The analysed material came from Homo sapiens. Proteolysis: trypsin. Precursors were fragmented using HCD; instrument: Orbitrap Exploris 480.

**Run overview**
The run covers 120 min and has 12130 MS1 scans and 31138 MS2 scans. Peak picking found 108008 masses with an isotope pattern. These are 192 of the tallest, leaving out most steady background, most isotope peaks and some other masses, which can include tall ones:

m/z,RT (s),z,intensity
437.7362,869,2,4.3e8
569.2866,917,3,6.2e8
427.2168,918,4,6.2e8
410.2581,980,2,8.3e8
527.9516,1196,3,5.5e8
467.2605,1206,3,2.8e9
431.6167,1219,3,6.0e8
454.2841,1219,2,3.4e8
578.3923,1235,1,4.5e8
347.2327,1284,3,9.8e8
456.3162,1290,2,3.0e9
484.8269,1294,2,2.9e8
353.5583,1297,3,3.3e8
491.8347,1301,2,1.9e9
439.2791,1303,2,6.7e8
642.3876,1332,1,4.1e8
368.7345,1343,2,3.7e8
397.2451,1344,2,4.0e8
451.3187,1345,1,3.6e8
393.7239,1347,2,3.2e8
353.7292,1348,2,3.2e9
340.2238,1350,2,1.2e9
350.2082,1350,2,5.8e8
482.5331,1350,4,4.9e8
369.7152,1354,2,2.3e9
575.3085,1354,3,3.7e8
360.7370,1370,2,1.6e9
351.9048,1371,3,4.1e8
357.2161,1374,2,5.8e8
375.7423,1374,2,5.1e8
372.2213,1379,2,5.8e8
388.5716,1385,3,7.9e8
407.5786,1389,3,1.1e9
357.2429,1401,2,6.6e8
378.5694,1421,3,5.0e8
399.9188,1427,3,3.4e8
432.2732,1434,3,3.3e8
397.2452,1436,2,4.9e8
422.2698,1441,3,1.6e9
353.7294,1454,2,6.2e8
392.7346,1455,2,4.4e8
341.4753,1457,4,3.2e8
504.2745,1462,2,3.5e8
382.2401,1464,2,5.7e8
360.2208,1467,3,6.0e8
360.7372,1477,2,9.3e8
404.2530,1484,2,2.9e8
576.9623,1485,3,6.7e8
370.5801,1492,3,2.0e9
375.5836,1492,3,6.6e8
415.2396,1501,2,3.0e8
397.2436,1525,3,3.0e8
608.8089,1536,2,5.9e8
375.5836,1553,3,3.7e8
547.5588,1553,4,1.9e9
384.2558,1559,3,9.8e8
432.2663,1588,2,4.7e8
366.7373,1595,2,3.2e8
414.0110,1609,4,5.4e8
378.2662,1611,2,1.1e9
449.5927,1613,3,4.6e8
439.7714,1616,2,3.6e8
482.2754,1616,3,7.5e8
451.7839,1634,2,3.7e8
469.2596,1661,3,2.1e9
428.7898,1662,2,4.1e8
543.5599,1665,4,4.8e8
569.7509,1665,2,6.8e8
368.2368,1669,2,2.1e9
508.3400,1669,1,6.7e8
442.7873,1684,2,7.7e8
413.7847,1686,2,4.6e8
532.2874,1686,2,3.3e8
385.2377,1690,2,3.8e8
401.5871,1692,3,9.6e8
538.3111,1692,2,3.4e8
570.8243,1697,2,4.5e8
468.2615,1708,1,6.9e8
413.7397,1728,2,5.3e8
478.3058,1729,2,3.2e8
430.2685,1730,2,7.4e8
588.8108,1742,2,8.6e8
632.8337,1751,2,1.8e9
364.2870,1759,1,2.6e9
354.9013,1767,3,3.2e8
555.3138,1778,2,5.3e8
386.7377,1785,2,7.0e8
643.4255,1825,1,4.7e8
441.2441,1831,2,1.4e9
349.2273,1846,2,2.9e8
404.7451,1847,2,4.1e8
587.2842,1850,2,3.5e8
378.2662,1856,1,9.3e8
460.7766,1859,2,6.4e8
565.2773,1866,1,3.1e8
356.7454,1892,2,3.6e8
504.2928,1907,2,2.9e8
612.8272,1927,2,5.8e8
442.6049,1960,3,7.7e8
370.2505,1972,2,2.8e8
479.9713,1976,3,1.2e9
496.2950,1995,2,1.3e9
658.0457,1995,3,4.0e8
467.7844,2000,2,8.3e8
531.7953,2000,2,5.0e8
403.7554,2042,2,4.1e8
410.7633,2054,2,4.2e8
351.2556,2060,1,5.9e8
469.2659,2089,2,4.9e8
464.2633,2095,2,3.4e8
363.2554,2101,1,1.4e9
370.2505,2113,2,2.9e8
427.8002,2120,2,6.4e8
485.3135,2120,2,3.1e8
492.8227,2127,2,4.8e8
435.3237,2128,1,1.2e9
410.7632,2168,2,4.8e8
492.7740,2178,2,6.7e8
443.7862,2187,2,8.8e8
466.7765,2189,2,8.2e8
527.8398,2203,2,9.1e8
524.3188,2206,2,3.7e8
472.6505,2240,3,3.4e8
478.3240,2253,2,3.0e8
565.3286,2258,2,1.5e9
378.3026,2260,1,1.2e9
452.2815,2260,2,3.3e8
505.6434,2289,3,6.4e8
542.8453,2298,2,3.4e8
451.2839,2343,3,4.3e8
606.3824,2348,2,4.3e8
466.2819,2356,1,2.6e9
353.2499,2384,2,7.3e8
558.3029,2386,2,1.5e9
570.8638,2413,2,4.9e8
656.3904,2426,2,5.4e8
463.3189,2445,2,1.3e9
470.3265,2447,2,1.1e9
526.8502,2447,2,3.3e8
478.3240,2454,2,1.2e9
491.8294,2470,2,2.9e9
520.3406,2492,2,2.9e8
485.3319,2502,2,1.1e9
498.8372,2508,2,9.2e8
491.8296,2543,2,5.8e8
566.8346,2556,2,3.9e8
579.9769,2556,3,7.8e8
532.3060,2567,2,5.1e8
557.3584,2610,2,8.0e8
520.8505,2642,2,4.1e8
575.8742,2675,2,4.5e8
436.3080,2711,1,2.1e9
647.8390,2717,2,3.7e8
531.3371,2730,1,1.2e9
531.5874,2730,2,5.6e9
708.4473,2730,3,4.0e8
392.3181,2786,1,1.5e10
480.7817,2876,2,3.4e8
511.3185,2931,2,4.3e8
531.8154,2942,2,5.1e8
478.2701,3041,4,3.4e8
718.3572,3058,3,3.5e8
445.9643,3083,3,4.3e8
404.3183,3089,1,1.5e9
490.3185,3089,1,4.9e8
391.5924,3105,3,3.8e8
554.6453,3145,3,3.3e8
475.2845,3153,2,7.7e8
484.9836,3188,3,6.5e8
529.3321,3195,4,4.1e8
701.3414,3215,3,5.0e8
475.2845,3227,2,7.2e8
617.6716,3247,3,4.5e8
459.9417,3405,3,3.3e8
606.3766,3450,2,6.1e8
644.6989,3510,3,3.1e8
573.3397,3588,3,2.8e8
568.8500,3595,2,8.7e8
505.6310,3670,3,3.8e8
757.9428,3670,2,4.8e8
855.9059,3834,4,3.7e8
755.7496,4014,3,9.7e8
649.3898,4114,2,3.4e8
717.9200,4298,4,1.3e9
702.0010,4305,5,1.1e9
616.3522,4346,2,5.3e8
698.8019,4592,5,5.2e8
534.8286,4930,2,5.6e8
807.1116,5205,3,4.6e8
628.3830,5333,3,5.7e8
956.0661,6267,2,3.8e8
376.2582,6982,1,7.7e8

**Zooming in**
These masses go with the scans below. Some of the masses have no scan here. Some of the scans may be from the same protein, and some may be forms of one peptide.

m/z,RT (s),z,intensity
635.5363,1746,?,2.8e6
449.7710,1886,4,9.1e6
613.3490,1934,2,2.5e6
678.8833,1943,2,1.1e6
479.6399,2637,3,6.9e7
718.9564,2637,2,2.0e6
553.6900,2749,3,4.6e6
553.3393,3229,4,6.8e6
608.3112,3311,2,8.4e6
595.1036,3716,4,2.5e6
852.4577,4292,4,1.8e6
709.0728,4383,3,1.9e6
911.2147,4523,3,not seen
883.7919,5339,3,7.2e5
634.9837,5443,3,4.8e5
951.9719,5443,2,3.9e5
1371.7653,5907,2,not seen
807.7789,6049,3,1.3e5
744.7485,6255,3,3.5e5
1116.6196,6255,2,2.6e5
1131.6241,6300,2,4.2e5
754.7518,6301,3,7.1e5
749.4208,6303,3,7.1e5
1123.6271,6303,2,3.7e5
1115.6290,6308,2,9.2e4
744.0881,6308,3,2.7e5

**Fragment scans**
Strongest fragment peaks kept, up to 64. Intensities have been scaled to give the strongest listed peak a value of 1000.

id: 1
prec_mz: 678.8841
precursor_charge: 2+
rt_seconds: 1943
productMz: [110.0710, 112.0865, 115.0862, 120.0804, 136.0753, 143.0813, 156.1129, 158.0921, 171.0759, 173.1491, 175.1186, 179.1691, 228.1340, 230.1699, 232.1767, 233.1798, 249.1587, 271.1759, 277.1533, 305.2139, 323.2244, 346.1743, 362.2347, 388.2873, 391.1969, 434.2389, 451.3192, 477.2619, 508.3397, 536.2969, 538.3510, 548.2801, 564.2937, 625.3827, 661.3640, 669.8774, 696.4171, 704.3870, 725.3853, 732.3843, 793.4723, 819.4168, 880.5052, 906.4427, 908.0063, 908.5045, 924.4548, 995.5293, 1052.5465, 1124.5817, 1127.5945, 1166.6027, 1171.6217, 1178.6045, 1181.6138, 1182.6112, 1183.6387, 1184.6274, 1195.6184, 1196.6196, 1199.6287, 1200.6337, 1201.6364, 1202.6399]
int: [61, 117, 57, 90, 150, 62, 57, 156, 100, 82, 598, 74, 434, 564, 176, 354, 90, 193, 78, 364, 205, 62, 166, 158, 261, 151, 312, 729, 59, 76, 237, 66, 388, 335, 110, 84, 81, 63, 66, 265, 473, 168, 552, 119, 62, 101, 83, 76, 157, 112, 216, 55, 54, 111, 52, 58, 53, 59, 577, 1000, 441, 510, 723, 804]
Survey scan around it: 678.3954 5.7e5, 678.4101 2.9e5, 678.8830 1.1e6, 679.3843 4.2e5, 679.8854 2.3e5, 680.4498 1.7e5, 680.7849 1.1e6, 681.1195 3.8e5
Top hit: [+304.2071]-GDSPASSK[+304.2071]
Posterior probability: 99%
Peaks accounted for: 305.2139 (tag ion) | 362.2347 (b1) | 451.3192 (y1) | 477.2619 (b2) | 536.2969 (a3) | 538.3510 (y2) | 564.2937 (b3) | 625.3827 (y3) | 669.8774 (precursor-H2O++) | 696.4171 (y4) | 704.3870 (a5) | 732.3843 (b5) | 793.4723 (y5) | 819.4168 (b6) | 880.5052 (y6) | 906.4427 (b7) | 995.5293 (y7)

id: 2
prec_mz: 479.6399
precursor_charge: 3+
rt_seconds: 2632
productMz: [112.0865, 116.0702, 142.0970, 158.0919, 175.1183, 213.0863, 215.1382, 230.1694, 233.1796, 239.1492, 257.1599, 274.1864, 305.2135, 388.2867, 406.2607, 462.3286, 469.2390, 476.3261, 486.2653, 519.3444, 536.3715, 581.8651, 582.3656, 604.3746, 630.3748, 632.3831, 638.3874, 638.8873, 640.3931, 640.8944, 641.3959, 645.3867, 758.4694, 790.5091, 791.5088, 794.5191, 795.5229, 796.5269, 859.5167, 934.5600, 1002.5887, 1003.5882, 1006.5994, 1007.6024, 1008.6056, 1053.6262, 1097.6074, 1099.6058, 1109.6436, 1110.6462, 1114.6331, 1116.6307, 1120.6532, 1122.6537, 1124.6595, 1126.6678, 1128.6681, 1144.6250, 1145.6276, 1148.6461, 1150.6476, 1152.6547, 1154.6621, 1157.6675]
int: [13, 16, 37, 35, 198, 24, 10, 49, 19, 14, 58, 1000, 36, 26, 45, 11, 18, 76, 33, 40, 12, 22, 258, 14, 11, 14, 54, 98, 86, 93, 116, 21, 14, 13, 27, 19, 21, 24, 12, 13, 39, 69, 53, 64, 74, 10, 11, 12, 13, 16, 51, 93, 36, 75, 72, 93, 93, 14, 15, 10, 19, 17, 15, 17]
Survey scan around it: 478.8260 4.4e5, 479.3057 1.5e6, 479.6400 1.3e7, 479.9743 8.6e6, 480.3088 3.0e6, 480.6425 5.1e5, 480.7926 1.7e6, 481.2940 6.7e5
Top hit: [+304.2071]-TIK[+304.2071]PDVR
Posterior probability: 98%
Peaks accounted for: 112.0865 (imm R-NH3) | 158.0919 (y1-NH3) | 175.1183 (y1) | 213.0863 (int PD) | 257.1599 (y2-NH3) | 274.1864 (y2) | 305.2135 (tag ion) | 406.2607 (b1) | 469.2390 (y4-NH3) | 476.3261 (b3++) | 486.2653 (y4) | 519.3444 (b2) | 582.3656 (b5++) | 645.3867 (int K[+304.2071]PD) | 758.4694 (int IK[+304.2071]PD)

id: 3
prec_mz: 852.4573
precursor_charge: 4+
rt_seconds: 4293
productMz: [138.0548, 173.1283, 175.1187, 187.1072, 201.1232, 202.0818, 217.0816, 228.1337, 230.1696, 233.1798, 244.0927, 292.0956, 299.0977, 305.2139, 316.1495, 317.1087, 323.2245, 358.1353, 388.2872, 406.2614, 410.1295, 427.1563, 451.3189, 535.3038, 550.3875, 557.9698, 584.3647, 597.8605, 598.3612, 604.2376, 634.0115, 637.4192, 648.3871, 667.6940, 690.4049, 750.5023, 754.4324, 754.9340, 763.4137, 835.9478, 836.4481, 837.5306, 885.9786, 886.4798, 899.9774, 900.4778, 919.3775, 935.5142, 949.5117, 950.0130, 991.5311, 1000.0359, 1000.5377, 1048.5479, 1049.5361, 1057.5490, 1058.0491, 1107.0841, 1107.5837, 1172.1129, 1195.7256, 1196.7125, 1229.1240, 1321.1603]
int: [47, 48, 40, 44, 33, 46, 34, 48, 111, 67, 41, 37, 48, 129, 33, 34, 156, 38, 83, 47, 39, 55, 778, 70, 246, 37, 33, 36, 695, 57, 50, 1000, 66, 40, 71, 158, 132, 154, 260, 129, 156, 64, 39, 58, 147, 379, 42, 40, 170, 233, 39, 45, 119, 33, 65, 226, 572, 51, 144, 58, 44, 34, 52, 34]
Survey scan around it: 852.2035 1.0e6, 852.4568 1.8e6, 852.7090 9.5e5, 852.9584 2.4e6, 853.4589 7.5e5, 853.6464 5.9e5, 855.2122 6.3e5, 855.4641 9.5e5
Top hit: [+304.2071]-TEIDK[+304.2071]PSQM[+31.9898]QVTDVQDNSISVK[+304.2071]
Posterior probability: 90%
Peaks accounted for: 173.1283 (int VT-CO) | 187.1072 (int SV) | 201.1232 (int VT) | 202.0818 (int NS) | 217.0816 (int TD) | 228.1337 (int QV) | 244.0927 (int QD) | 292.0956 (int QM[+31.9898]) | 299.0977 (int DNS-H2O) | 305.2139 (tag ion) | 316.1495 (int VTD) | 317.1087 (int DNS) | 358.1353 (int QDN) | 406.2614 (b1) | 451.3189 (y1) | 535.3038 (b2) | 550.3875 (y2) | 598.3612 (b5++) | 604.2376 (int PSQM[+31.9898]Q) | 637.4192 (y3) | 648.3871 (b3) | 690.4049 (b7++) | 750.5023 (y4) | 754.4324 (b8++) | 754.9340 (b8++ iso1) | 763.4137 (b4) | 835.9478 (b9++) | 836.4481 (b9++ iso1) | 837.5306 (y5) | 899.9774 (b10++) | 949.5117 (b11++) | 950.0130 (b11++ iso1) | 991.5311 (b12-NH3++) | 1000.0359 (b12++) | 1048.5479 (b13-H2O++) | 1057.5490 (b13++) | 1107.0841 (b14++) | 1195.7256 (b5)

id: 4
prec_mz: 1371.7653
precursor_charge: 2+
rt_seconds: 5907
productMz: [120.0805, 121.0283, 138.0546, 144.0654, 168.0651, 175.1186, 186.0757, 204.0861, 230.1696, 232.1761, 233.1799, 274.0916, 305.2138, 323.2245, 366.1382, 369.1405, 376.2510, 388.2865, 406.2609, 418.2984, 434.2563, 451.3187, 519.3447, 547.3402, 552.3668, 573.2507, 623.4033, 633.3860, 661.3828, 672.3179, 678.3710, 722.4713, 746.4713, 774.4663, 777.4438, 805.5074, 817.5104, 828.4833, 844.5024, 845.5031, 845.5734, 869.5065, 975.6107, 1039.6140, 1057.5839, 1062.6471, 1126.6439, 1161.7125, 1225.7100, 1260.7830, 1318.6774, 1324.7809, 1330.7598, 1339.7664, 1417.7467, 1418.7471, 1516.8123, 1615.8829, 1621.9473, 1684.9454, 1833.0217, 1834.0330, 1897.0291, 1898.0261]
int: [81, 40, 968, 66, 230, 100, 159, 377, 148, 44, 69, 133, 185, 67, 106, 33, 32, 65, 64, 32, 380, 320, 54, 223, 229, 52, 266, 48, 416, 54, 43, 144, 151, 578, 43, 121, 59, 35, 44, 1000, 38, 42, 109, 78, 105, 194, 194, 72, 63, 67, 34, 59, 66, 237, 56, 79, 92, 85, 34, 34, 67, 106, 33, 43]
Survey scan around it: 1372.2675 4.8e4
Top hit: [+304.2071]-EINLAPDSSSVVVSGLM[+15.9949]VATK[+304.2071] with an M+1 precursor
Posterior probability: 99%
Peaks accounted for: 305.2138 (tag ion) | 406.2609 (a1) | 434.2563 (b1) | 451.3187 (y1) | 519.3447 (a2) | 547.3402 (b2) | 552.3668 (y2) | 573.2507 (int PDSSSV) | 623.4033 (y3) | 633.3860 (a3) | 661.3828 (b3) | 722.4713 (y4) | 746.4713 (a4) | 774.4663 (b4) | 805.5074 (y5-CH4SO) | 817.5104 (a5) | 828.4833 (b5-NH3) | 845.5031 (b5) | 869.5065 (y5) | 975.6107 (y7-CH4SO) | 1039.6140 (y7) | 1057.5839 (b7) | 1062.6471 (y8-CH4SO) | 1126.6439 (y8) | 1161.7125 (y9-CH4SO) | 1225.7100 (y9) | 1260.7830 (y10-CH4SO) | 1318.6774 (b10) | 1324.7809 (y10) | 1417.7467 (b11) | 1418.7471 (b11 iso1) | 1516.8123 (b12) | 1615.8829 (b13) | 1684.9454 (y14) | 1833.0217 (y16-CH4SO) | 1834.0330 (y16-CH4SO iso1) | 1897.0291 (y16) | 1898.0261 (y16 iso1)

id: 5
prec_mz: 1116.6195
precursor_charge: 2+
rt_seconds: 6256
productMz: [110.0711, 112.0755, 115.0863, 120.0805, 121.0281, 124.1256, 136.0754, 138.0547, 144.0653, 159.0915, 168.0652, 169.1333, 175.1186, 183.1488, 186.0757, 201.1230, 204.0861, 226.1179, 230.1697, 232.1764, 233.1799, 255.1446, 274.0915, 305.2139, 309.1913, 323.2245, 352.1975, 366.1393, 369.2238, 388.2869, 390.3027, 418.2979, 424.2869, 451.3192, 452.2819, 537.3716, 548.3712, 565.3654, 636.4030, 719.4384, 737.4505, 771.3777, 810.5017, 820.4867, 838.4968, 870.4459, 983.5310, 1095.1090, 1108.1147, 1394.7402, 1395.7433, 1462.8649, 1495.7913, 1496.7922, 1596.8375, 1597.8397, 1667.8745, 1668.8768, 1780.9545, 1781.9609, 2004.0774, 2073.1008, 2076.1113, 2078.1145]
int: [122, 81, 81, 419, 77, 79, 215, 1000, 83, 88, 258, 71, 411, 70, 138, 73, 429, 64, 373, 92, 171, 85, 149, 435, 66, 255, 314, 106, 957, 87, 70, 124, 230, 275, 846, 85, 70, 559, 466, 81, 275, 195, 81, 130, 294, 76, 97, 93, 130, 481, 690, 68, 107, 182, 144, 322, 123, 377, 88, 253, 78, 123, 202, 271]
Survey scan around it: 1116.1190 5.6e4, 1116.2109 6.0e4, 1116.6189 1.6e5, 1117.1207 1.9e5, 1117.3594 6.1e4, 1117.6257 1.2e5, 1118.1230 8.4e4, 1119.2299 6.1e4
Top hit: [+304.2071]-FLATTPNSLLVSWQ[+0.9840]PPR
Posterior probability: 95%
Peaks accounted for: 120.0805 (imm F) | 159.0915 (imm W) | 175.1186 (y1) | 201.1230 (int SL) | 255.1446 (y2-NH3) | 305.2139 (tag ion) | 352.1975 (y3-NH3) | 369.2238 (y3) | 424.2869 (a1) | 452.2819 (b1) | 537.3716 (a2) | 565.3654 (b2) | 636.4030 (b3) | 719.4384 (b4-H2O) | 737.4505 (b4) | 771.3777 (y6) | 810.5017 (a5) | 820.4867 (b5-H2O) | 838.4968 (b5) | 870.4459 (y7) | 983.5310 (y8) | 1108.1147 (precursor-NH3++) | 1394.7402 (y12) | 1395.7433 (y12 iso1) | 1495.7913 (y13) | 1496.7922 (y13 iso1) | 1596.8375 (y14) | 1667.8745 (y15) | 1780.9545 (y16)

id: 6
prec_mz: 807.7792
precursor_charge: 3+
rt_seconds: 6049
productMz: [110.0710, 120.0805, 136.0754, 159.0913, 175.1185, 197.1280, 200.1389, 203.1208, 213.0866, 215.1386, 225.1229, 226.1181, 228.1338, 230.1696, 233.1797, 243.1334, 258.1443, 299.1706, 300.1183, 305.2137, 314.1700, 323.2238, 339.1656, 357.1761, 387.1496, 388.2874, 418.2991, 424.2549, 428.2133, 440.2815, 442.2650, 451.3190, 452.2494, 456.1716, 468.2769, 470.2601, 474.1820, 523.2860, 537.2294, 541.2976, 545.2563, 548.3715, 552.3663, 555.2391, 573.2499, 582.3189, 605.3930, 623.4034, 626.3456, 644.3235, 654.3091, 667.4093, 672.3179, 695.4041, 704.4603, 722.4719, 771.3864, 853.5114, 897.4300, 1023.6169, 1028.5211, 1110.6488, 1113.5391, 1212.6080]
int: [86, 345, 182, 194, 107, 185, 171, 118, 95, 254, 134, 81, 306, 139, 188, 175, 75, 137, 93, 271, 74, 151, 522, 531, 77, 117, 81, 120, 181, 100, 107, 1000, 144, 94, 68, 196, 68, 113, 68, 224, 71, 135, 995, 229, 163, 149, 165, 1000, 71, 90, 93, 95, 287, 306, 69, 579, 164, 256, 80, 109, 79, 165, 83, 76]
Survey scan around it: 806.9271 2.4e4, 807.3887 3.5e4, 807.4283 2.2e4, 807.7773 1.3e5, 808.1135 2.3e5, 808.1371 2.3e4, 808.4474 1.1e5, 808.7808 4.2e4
Top hit: EINLAPDSSSVVVSGLMVATK[+304.2071]
Posterior probability: 99%
Peaks accounted for: 200.1389 (int IN-CO) | 213.0866 (int PD) | 215.1386 (a2) | 225.1229 (b2-H2O) | 228.1338 (int IN) | 243.1334 (b2) | 258.1443 (int SGL) | 299.1706 (int NLA) | 300.1183 (int PDS) | 305.2137 (tag ion) | 339.1656 (b3-H2O) | 357.1761 (b3) | 387.1496 (int PDSS) | 442.2650 (a4) | 451.3190 (y1) | 452.2494 (b4-H2O) | 470.2601 (b4) | 474.1820 (int PDSSS) | 523.2860 (b5-H2O) | 541.2976 (b5) | 552.3663 (y2) | 573.2499 (int PDSSSV) | 605.3930 (y3-H2O) | 623.4034 (y3) | 704.4603 (y4-H2O) | 722.4719 (y4) | 853.5114 (y5) | 1023.6169 (y7) | 1110.6488 (y8) | 1113.5391 (b11) | 1212.6080 (b12)

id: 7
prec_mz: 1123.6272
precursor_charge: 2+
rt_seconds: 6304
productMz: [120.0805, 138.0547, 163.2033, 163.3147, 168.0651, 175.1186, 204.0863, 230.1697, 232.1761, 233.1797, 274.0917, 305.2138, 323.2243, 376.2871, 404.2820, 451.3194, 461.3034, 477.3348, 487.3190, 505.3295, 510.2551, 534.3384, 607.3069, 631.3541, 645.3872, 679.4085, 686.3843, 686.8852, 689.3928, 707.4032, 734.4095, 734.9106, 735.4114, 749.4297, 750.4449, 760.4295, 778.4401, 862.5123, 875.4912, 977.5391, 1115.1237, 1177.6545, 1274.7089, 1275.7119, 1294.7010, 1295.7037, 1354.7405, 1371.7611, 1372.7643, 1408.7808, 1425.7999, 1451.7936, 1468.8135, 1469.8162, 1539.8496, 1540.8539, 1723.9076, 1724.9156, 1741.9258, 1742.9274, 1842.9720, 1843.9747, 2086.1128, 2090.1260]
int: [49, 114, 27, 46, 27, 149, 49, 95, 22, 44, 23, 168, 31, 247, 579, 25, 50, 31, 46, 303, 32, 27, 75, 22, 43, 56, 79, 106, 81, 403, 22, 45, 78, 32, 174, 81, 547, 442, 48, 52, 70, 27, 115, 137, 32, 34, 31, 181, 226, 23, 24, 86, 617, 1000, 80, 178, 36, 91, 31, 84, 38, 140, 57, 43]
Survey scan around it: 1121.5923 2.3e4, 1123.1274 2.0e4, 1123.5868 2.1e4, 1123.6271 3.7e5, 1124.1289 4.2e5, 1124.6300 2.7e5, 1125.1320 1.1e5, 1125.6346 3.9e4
Top hit: [+304.2071]-VTW[+15.9949]APPPSIDLTNFLVR
Posterior probability: 90%
Peaks accounted for: 120.0805 (imm F) | 175.1186 (y1) | 305.2138 (tag ion) | 376.2871 (a1) | 404.2820 (b1) | 477.3348 (a2) | 487.3190 (b2-H2O) | 505.3295 (b2) | 510.2551 (int PPSID) | 534.3384 (y4) | 607.3069 (int PPPSID) | 631.3541 (y5-NH3) | 679.4085 (a3) | 686.3843 (y12++) | 686.8852 (y12++ iso1) | 689.3928 (b3-H2O) | 707.4032 (b3) | 734.9106 (y13++) | 735.4114 (y13++ iso1) | 749.4297 (y6) | 750.4449 (a4) | 760.4295 (b4-H2O) | 778.4401 (b4) | 862.5123 (y7) | 875.4912 (b5) | 977.5391 (y8) | 1177.6545 (y10) | 1274.7089 (y11) | 1275.7119 (y11 iso1) | 1354.7405 (y12-NH3) | 1371.7611 (y12) | 1372.7643 (y12 iso1) | 1451.7936 (y13-NH3) | 1468.8135 (y13) | 1469.8162 (y13 iso1) | 1539.8496 (y14) | 1723.9076 (y15-H2O) | 1741.9258 (y15) | 1842.9720 (y16)

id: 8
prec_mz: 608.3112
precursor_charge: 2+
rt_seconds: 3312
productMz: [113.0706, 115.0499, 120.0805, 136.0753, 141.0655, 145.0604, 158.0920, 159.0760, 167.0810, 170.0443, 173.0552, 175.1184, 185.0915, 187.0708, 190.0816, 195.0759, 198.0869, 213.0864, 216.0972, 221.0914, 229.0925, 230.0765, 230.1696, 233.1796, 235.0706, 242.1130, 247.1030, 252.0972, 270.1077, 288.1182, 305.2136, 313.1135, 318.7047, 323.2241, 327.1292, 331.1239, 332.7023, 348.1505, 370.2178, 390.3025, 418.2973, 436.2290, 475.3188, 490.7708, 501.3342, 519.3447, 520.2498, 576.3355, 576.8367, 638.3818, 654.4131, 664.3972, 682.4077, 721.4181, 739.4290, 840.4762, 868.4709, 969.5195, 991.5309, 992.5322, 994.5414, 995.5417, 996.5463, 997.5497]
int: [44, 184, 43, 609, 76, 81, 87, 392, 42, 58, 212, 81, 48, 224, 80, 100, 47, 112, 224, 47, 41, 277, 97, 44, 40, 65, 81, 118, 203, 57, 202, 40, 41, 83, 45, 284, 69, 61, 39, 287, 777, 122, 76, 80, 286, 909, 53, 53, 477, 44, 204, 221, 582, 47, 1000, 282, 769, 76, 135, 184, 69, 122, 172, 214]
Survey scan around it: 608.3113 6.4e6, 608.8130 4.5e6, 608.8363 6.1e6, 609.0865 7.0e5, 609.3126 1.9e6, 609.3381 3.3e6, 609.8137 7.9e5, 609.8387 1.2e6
Top hit: [+304.2071]-ITYGETGGN
Posterior probability: 99%
Peaks accounted for: 115.0499 (y1-H2O) | 136.0753 (imm Y) | 141.0655 (int TG-H2O) | 159.0760 (int TG) | 173.0552 (y2-NH3) | 187.0708 (int GE) | 190.0816 (y2) | 198.0869 (int TGG-H2O) | 216.0972 (int TGG) | 221.0914 (int YG) | 229.0925 (y3-H2O) | 230.0765 (y3-NH3) | 247.1030 (y3) | 270.1077 (int GET-H2O) | 288.1182 (int GET) | 305.2136 (tag ion) | 331.1239 (y4-NH3) | 348.1505 (y4) | 390.3025 (a1) | 418.2973 (b1) | 501.3342 (b2-H2O) | 519.3447 (b2) | 654.4131 (a3) | 664.3972 (b3-H2O) | 682.4077 (b3) | 721.4181 (b4-H2O) | 739.4290 (b4) | 840.4762 (a5) | 868.4709 (b5) | 969.5195 (b6)

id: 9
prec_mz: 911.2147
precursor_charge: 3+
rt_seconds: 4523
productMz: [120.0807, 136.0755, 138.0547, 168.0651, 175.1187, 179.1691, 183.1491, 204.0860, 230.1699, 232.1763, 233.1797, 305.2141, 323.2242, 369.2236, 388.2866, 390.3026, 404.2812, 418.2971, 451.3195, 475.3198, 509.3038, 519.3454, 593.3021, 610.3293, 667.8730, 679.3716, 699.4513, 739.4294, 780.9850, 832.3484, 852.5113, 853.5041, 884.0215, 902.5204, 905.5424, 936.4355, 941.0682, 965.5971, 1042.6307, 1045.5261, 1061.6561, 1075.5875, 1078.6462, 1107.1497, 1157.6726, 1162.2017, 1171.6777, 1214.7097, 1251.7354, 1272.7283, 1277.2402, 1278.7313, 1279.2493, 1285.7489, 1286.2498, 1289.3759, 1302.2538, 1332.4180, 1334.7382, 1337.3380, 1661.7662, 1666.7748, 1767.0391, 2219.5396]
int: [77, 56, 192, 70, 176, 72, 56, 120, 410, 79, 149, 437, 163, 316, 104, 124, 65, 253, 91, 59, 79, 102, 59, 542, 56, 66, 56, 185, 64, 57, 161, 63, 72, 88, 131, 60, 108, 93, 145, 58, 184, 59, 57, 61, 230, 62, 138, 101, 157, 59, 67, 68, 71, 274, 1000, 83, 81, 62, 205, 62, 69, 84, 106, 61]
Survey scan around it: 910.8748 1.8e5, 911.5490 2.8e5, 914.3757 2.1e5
Top hit: [+304.2071]-ITGYIIK[+304.2071]YEK[+304.2071]PGSPPR
Posterior probability: 99%
Peaks accounted for: 136.0755 (imm Y) | 175.1187 (y1) | 305.2141 (tag ion) | 369.2236 (y3) | 390.3026 (a1) | 418.2971 (b1) | 519.3454 (b2) | 593.3021 (y6-NH3) | 610.3293 (y6) | 667.8730 (y9++) | 699.4513 (b7++) | 739.4294 (b4) | 780.9850 (b8++) | 852.5113 (b5) | 884.0215 (y10++) | 905.5424 (precursor-NH3+++) | 965.5971 (b6) | 1042.6307 (y7) | 1061.6561 (b10++) | 1078.6462 (y13++) | 1107.1497 (y14++) | 1157.6726 (y15++) | 1171.6777 (y8) | 1334.7382 (y9) | 1767.0391 (y10)

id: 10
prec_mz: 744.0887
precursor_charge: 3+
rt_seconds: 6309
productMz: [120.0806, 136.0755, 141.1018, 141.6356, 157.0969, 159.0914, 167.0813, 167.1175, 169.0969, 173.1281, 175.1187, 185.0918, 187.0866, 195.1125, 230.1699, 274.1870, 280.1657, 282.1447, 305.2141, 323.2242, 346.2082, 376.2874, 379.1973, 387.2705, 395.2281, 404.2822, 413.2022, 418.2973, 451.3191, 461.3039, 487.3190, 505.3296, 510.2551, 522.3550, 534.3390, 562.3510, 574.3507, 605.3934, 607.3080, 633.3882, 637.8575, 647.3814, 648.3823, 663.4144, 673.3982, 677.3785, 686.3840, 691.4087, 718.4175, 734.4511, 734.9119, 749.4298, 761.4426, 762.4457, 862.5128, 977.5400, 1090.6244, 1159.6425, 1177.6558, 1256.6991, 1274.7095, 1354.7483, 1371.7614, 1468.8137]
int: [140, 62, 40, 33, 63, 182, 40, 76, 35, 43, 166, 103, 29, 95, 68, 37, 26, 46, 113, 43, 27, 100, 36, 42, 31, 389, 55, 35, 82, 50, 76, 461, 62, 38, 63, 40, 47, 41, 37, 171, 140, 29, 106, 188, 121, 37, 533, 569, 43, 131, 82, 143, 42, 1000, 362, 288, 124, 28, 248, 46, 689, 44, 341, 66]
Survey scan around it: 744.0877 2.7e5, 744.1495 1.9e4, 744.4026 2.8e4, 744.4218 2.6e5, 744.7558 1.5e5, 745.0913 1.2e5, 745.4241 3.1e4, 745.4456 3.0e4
Compared with scan 7, the neutral mass is about 16.00 Da lighter. Shared peaks include scan 7's y7, y8, y10, y11, y12, y12++, y13 and y13++. Shifted by that mass: scan 7's b3 to 691.4087, b4 to 762.4457.
Top hit: [+304.2071]-VTWAPPPSIDLTNFLVR
Posterior probability: 99%
Peaks accounted for: 120.0806 (imm F) | 141.1018 (int AP-CO) | 157.0969 (int PS-CO) | 159.0914 (imm W) | 167.0813 (int PS-H2O) | 167.1175 (int PP-CO) | 169.0969 (int AP) | 175.1187 (y1) | 185.0918 (int PS) | 195.1125 (int PP) | 274.1870 (y2) | 282.1447 (int PPS) | 305.2141 (tag ion) | 376.2874 (a1) | 379.1973 (int PPPS) | 387.2705 (y3) | 395.2281 (int PPSI) | 404.2822 (b1) | 413.2022 (int PSID) | 487.3190 (b2-H2O) | 505.3296 (b2) | 510.2551 (int PPSID) | 534.3390 (y4) | 607.3080 (int PPPSID) | 637.8575 (y11++) | 648.3823 (y5) | 663.4144 (a3) | 673.3982 (b3-H2O) | 677.3785 (y12-H2O++) | 686.3840 (y12++) | 691.4087 (b3) | 734.4511 (a4) | 734.9119 (y13++) | 749.4298 (y6) | 762.4457 (b4) | 862.5128 (y7) | 977.5400 (y8) | 1090.6244 (y9) | 1159.6425 (y10-H2O) | 1177.6558 (y10) | 1256.6991 (y11-H2O) | 1274.7095 (y11) | 1371.7614 (y12) | 1468.8137 (y13)

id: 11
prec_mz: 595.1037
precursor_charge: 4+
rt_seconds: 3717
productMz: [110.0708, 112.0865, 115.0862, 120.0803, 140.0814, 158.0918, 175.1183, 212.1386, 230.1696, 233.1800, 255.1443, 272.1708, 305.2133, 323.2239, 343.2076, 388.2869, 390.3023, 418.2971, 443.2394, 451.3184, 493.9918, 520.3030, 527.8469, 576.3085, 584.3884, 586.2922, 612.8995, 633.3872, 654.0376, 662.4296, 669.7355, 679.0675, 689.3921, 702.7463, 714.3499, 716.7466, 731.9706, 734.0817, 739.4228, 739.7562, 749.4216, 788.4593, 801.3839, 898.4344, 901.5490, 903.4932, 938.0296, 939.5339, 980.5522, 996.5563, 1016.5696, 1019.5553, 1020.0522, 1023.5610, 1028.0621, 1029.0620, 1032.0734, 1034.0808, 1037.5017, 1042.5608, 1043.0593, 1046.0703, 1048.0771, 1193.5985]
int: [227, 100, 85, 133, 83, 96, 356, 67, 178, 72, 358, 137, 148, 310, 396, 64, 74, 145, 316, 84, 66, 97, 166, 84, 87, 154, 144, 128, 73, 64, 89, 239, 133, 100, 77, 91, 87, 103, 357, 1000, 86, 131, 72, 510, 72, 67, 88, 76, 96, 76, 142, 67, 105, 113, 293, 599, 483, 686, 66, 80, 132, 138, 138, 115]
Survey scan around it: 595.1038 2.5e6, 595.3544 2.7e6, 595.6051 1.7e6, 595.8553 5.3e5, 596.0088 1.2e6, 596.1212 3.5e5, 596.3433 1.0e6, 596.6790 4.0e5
Top hit: [+304.2071]-IGFK[+304.2071]LGVRPSQGGEAPR
Posterior probability: 99%
Peaks accounted for: 112.0865 (imm R-NH3) | 120.0803 (imm F) | 158.0918 (y1-NH3) | 175.1183 (y1) | 255.1443 (y2-NH3) | 272.1708 (y2) | 305.2133 (tag ion) | 343.2076 (y3) | 390.3023 (a1) | 418.2971 (b1) | 493.9918 (b8+++) | 527.8469 (b4++) | 584.3884 (b5++) | 586.2922 (y6) | 612.8995 (b6++) | 654.0376 (y16+++) | 662.4296 (b7++) | 679.0675 (b14+++) | 702.7463 (b15+++) | 714.3499 (y7) | 731.9706 (b8-NH3++) | 801.3839 (y8) | 898.4344 (y9) | 980.5522 (y16++) | 1037.5017 (y10-NH3) | 1193.5985 (y12-NH3)

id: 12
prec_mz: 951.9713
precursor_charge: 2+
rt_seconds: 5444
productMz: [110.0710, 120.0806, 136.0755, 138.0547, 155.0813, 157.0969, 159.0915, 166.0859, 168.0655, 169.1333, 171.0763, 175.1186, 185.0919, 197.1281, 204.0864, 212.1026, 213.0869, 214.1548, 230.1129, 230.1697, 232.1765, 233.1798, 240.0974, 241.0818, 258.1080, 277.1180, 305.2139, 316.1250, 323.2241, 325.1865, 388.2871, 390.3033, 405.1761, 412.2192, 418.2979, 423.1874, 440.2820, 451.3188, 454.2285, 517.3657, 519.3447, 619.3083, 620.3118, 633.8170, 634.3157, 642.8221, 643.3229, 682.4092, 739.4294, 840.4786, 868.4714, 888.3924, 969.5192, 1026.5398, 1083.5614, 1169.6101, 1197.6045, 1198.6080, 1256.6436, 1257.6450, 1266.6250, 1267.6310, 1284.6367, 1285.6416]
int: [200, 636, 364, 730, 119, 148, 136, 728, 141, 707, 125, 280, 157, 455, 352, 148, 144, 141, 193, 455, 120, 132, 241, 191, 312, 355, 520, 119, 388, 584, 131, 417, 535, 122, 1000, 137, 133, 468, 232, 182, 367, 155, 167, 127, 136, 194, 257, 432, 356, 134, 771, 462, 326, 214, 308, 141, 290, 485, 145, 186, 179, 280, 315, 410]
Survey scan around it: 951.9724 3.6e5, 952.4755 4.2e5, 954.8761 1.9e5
Relative to scan 8, the neutral mass is about 687.32 Da heavier. Shared peaks include that scan's b1, b2, b3, b4, b5 and b6.
Top hit: [+304.2071]-ITYGETGGNSPVQEF
Posterior probability: 99%
Peaks accounted for: 120.0806 (imm F) | 136.0755 (imm Y) | 157.0969 (int SP-CO) | 166.0859 (y1) | 169.1333 (int PV-CO) | 185.0919 (int SP) | 197.1281 (int PV) | 230.1129 (int QE-CO) | 240.0974 (int QE-H2O) | 258.1080 (int QE) | 277.1180 (y2-H2O) | 305.2139 (tag ion) | 316.1250 (int GGNS) | 325.1865 (int PVQ) | 390.3033 (a1) | 405.1761 (y3-H2O) | 412.2192 (int SPVQ) | 418.2979 (b1) | 423.1874 (y3) | 454.2285 (int PVQE) | 519.3447 (b2) | 619.3083 (y5) | 682.4092 (b3) | 739.4294 (b4) | 840.4786 (a5) | 868.4714 (b5) | 969.5192 (b6) | 1026.5398 (b7) | 1083.5614 (b8) | 1169.6101 (a9) | 1197.6045 (b9) | 1256.6436 (a10) | 1257.6450 (a10 iso1) | 1266.6250 (b10-H2O) | 1284.6367 (b10) | 1285.6416 (b10 iso1)

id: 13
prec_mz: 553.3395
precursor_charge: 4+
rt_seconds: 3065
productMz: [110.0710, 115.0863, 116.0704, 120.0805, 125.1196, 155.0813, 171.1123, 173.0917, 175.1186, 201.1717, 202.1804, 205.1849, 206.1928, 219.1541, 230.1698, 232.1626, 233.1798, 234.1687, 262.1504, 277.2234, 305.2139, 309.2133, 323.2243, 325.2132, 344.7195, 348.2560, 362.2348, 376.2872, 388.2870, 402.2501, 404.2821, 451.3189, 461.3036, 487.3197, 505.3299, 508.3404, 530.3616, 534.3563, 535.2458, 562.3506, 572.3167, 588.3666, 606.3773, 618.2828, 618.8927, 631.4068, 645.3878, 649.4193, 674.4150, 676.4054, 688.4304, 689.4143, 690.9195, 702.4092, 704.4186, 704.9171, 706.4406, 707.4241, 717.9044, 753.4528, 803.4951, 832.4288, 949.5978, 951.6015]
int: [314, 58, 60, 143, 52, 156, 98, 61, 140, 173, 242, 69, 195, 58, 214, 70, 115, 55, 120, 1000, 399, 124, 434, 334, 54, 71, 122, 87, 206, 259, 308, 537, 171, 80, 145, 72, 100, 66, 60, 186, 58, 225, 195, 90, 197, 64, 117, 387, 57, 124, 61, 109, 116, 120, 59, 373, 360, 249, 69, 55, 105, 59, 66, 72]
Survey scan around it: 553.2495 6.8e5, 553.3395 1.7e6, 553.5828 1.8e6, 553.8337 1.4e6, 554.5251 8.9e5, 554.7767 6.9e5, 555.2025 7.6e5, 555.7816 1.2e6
Top hit: [+304.2071]-VTTTPK[+304.2071]NGPGPTK[+304.2071]
Posterior probability: 99%
Peaks accounted for: 305.2139 (tag ion) | 325.2132 (y3++) | 344.7195 (y4-H2O++) | 376.2872 (a1) | 402.2501 (y5++) | 404.2821 (b1) | 451.3189 (y1) | 487.3197 (b2-H2O) | 505.3299 (b2) | 534.3563 (y2-H2O) | 588.3666 (b3-H2O) | 606.3773 (b3) | 618.8927 (b6++) | 631.4068 (y3-H2O) | 649.4193 (y3) | 688.4304 (y4-H2O) | 689.4143 (b4-H2O) | 704.4186 (b8++) | 706.4406 (y4) | 707.4241 (b4) | 803.4951 (y5)

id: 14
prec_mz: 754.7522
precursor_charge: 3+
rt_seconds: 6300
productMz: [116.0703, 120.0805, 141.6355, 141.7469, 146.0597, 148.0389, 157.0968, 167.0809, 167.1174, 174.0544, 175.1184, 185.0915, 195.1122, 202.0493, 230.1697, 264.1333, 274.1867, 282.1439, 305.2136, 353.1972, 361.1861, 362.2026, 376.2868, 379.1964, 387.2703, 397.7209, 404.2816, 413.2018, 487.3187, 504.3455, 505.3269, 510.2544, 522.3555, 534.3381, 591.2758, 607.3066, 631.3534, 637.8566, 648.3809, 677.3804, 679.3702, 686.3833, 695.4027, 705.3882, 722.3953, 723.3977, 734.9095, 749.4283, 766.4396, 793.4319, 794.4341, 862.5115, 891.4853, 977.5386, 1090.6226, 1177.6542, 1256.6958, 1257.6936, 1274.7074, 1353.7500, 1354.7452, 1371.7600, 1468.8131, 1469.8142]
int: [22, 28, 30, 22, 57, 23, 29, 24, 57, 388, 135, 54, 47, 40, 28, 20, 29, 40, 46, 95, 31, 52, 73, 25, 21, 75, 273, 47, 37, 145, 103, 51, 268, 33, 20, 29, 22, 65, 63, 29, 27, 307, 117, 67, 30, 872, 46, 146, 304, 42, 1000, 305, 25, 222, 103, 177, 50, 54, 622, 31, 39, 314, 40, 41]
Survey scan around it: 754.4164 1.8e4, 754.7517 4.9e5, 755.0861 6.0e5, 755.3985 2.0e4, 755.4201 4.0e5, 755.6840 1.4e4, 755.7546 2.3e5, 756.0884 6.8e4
Compared with scan 10, the neutral mass is about 31.99 Da heavier. Shared peaks include scan 10's y9, y10, y11, y11++, y12, y12++, y13 and y13++. Shifted by that mass: scan 10's b3 to 723.3977, b4 to 794.4341.
Top hit: [+304.2071]-VTW[+31.9898]APPPSIDLTNFLVR
Posterior probability: 90%
Peaks accounted for: 120.0805 (imm F) | 157.0968 (int PS-CO) | 167.0809 (int PS-H2O) | 167.1174 (int PP-CO) | 175.1184 (y1) | 185.0915 (int PS) | 195.1122 (int PP) | 264.1333 (int PPS-H2O) | 274.1867 (y2) | 282.1439 (int PPS) | 305.2136 (tag ion) | 376.2868 (a1) | 379.1964 (int PPPS) | 387.2703 (y3) | 404.2816 (b1) | 413.2018 (int PSID) | 487.3187 (b2-H2O) | 505.3269 (b2) | 510.2544 (int PPSID) | 534.3381 (y4) | 607.3066 (int PPPSID) | 631.3534 (y5-NH3) | 637.8566 (y11++) | 648.3809 (y5) | 677.3804 (y12-H2O++) | 686.3833 (y12++) | 695.4027 (a3) | 705.3882 (b3-H2O) | 723.3977 (b3) | 734.9095 (y13++) | 749.4283 (y6) | 766.4396 (a4) | 794.4341 (b4) | 862.5115 (y7) | 891.4853 (b5) | 977.5386 (y8) | 1090.6226 (y9) | 1177.6542 (y10) | 1256.6958 (y11-H2O) | 1257.6936 (y11-H2O iso1) | 1274.7074 (y11) | 1353.7500 (y12-H2O) | 1354.7452 (y12-H2O iso1) | 1371.7600 (y12) | 1468.8131 (y13) | 1469.8142 (y13 iso1)

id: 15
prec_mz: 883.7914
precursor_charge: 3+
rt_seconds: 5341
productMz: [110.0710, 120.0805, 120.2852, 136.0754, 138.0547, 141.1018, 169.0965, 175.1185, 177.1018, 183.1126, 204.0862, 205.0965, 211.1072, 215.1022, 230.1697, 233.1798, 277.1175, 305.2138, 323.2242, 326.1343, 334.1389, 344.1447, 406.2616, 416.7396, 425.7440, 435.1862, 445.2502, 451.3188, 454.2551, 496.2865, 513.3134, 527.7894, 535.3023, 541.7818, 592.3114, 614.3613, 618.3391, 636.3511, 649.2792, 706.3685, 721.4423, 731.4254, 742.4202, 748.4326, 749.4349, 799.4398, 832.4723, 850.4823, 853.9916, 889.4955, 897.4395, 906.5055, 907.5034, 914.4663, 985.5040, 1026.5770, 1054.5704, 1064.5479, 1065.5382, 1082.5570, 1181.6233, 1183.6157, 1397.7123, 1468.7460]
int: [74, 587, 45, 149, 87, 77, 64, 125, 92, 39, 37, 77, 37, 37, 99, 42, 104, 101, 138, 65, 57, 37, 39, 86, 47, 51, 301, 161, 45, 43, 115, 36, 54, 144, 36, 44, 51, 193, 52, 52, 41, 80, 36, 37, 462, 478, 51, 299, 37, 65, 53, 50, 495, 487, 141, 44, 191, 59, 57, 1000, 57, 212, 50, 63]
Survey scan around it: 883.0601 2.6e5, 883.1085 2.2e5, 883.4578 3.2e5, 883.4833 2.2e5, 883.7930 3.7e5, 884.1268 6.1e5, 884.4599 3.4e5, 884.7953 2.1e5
Top hit: [+304.2071]-TETITGFQ[+0.9840]VDAVPAN[+0.9840]GQTPIQR
Posterior probability: 99%
Peaks accounted for: 120.0805 (imm F) | 141.1018 (int PA-CO) | 169.0965 (int PA) | 175.1185 (y1) | 177.1018 (int GF-CO) | 205.0965 (int GF) | 215.1022 (int VD) | 277.1175 (int FQ[+0.9840]) | 305.2138 (tag ion) | 334.1389 (int GFQ[+0.9840]) | 344.1447 (int Q[+0.9840]VD) | 406.2616 (b1) | 435.1862 (int TGFQ[+0.9840]) | 496.2865 (y4-NH3) | 513.3134 (y4) | 535.3023 (b2) | 541.7818 (y10++) | 614.3613 (y5) | 618.3391 (b3-H2O) | 636.3511 (b3) | 721.4423 (a4) | 731.4254 (b4-H2O) | 742.4202 (y6) | 749.4349 (b4) | 799.4398 (y7) | 832.4723 (b5-H2O) | 850.4823 (b5) | 889.4955 (b6-H2O) | 897.4395 (y8-NH3) | 907.5034 (b6) | 914.4663 (y8) | 985.5040 (y9) | 1026.5770 (a7) | 1054.5704 (b7) | 1064.5479 (y10-H2O) | 1065.5382 (y10-NH3) | 1082.5570 (y10) | 1181.6233 (y11) | 1183.6157 (b8) | 1397.7123 (b10) | 1468.7460 (b11)

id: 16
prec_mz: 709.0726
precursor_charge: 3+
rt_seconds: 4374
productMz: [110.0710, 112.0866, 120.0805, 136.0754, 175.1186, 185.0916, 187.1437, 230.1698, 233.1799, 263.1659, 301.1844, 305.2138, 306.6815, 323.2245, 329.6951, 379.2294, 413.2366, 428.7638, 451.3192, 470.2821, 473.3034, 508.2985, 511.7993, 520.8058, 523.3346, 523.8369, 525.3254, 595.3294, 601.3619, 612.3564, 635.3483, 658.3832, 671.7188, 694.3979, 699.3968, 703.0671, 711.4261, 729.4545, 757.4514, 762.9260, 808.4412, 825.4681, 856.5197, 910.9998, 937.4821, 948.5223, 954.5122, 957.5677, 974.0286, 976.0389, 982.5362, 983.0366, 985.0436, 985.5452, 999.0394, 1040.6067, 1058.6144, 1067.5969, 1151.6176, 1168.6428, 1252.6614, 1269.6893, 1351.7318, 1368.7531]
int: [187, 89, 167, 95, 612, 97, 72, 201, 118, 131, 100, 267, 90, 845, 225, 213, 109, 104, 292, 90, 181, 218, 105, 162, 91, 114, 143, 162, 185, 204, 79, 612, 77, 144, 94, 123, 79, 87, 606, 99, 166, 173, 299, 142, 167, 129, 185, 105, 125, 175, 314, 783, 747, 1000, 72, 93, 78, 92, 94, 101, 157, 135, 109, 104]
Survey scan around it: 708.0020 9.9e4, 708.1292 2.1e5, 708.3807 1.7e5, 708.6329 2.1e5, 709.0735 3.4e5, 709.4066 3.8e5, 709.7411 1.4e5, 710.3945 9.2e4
Top hit: [+304.2071]-PAQGVVTTLENVSPPRR
Posterior probability: 99%
Peaks accounted for: 112.0866 (imm R-NH3) | 175.1186 (y1) | 185.0916 (int SP) | 263.1659 (y4++) | 305.2138 (tag ion) | 306.6815 (y5++) | 413.2366 (y7++) | 473.3034 (b2) | 508.2985 (y4-NH3) | 525.3254 (y4) | 595.3294 (y5-NH3) | 601.3619 (b3) | 612.3564 (y5) | 635.3483 (y11++) | 658.3832 (b4) | 694.3979 (y6-NH3) | 703.0671 (precursor-H2O+++) | 711.4261 (y6) | 729.4545 (a5) | 757.4514 (b5) | 762.9260 (y14++) | 808.4412 (y7-NH3) | 825.4681 (y7) | 856.5197 (b6) | 937.4821 (y8-NH3) | 954.5122 (y8) | 957.5677 (b7) | 1040.6067 (b8-H2O) | 1058.6144 (b8) | 1067.5969 (y9) | 1151.6176 (y10-NH3) | 1168.6428 (y10) | 1252.6614 (y11-NH3) | 1269.6893 (y11) | 1351.7318 (y12-NH3) | 1368.7531 (y12)

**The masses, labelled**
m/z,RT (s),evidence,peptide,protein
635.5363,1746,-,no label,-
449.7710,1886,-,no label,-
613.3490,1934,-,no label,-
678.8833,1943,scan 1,[+304.2071]-GDSPASSK[+304.2071],FN1
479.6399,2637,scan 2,[+304.2071]-TIK[+304.2071]PDVR,FN1
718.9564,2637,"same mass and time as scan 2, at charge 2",[+304.2071]-TIK[+304.2071]PDVR,FN1
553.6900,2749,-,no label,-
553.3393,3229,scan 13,[+304.2071]-VTTTPK[+304.2071]NGPGPTK[+304.2071],FN1
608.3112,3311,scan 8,[+304.2071]-ITYGETGGN,FN1
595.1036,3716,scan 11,[+304.2071]-IGFK[+304.2071]LGVRPSQGGEAPR,FN1
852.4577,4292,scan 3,[+304.2071]-TEIDK[+304.2071]PSQM[+31.9898]QVTDVQDNSISVK[+304.2071],FN1
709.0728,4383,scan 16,[+304.2071]-PAQGVVTTLENVSPPRR,FN1
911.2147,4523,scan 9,[+304.2071]-ITGYIIK[+304.2071]YEK[+304.2071]PGSPPR,FN1
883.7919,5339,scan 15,[+304.2071]-TETITGFQ[+0.9840]VDAVPAN[+0.9840]GQTPIQR,FN1
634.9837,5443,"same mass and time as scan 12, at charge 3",[+304.2071]-ITYGETGGNSPVQEF,FN1
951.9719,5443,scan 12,[+304.2071]-ITYGETGGNSPVQEF,FN1
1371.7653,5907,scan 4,[+304.2071]-EINLAPDSSSVVVSGLM[+15.9949]VATK[+304.2071] with an M+1 precursor,FN1
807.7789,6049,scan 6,EINLAPDSSSVVVSGLMVATK[+304.2071],FN1
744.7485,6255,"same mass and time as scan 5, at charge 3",[+304.2071]-FLATTPNSLLVSWQ[+0.9840]PPR,FN1
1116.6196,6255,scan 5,[+304.2071]-FLATTPNSLLVSWQ[+0.9840]PPR,FN1
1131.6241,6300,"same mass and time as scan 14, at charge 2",[+304.2071]-VTW[+31.9898]APPPSIDLTNFLVR,FN1
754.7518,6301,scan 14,[+304.2071]-VTW[+31.9898]APPPSIDLTNFLVR,FN1
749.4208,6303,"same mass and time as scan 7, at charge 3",[+304.2071]-VTW[+15.9949]APPPSIDLTNFLVR,FN1
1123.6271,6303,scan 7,[+304.2071]-VTW[+15.9949]APPPSIDLTNFLVR,FN1
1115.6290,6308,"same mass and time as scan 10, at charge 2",[+304.2071]-VTWAPPPSIDLTNFLVR,FN1
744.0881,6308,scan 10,[+304.2071]-VTWAPPPSIDLTNFLVR,FN1

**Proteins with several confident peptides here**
- Scans 1, 2, 3, 4, 5, 6, 7, 8, 9, 10, 11, 12, 13, 14, 15 and 16: 13 peptides of Fibronectin (FN1, P02751). These scans cover residues 1113-1129, 1376-1392, 1571-1585, 1616-1623, 1631-1652, 1665-1677, 1858-1878, 1894-1910, 1929-1957, 2002-2018 and 2021-2036 of its 2477 residues.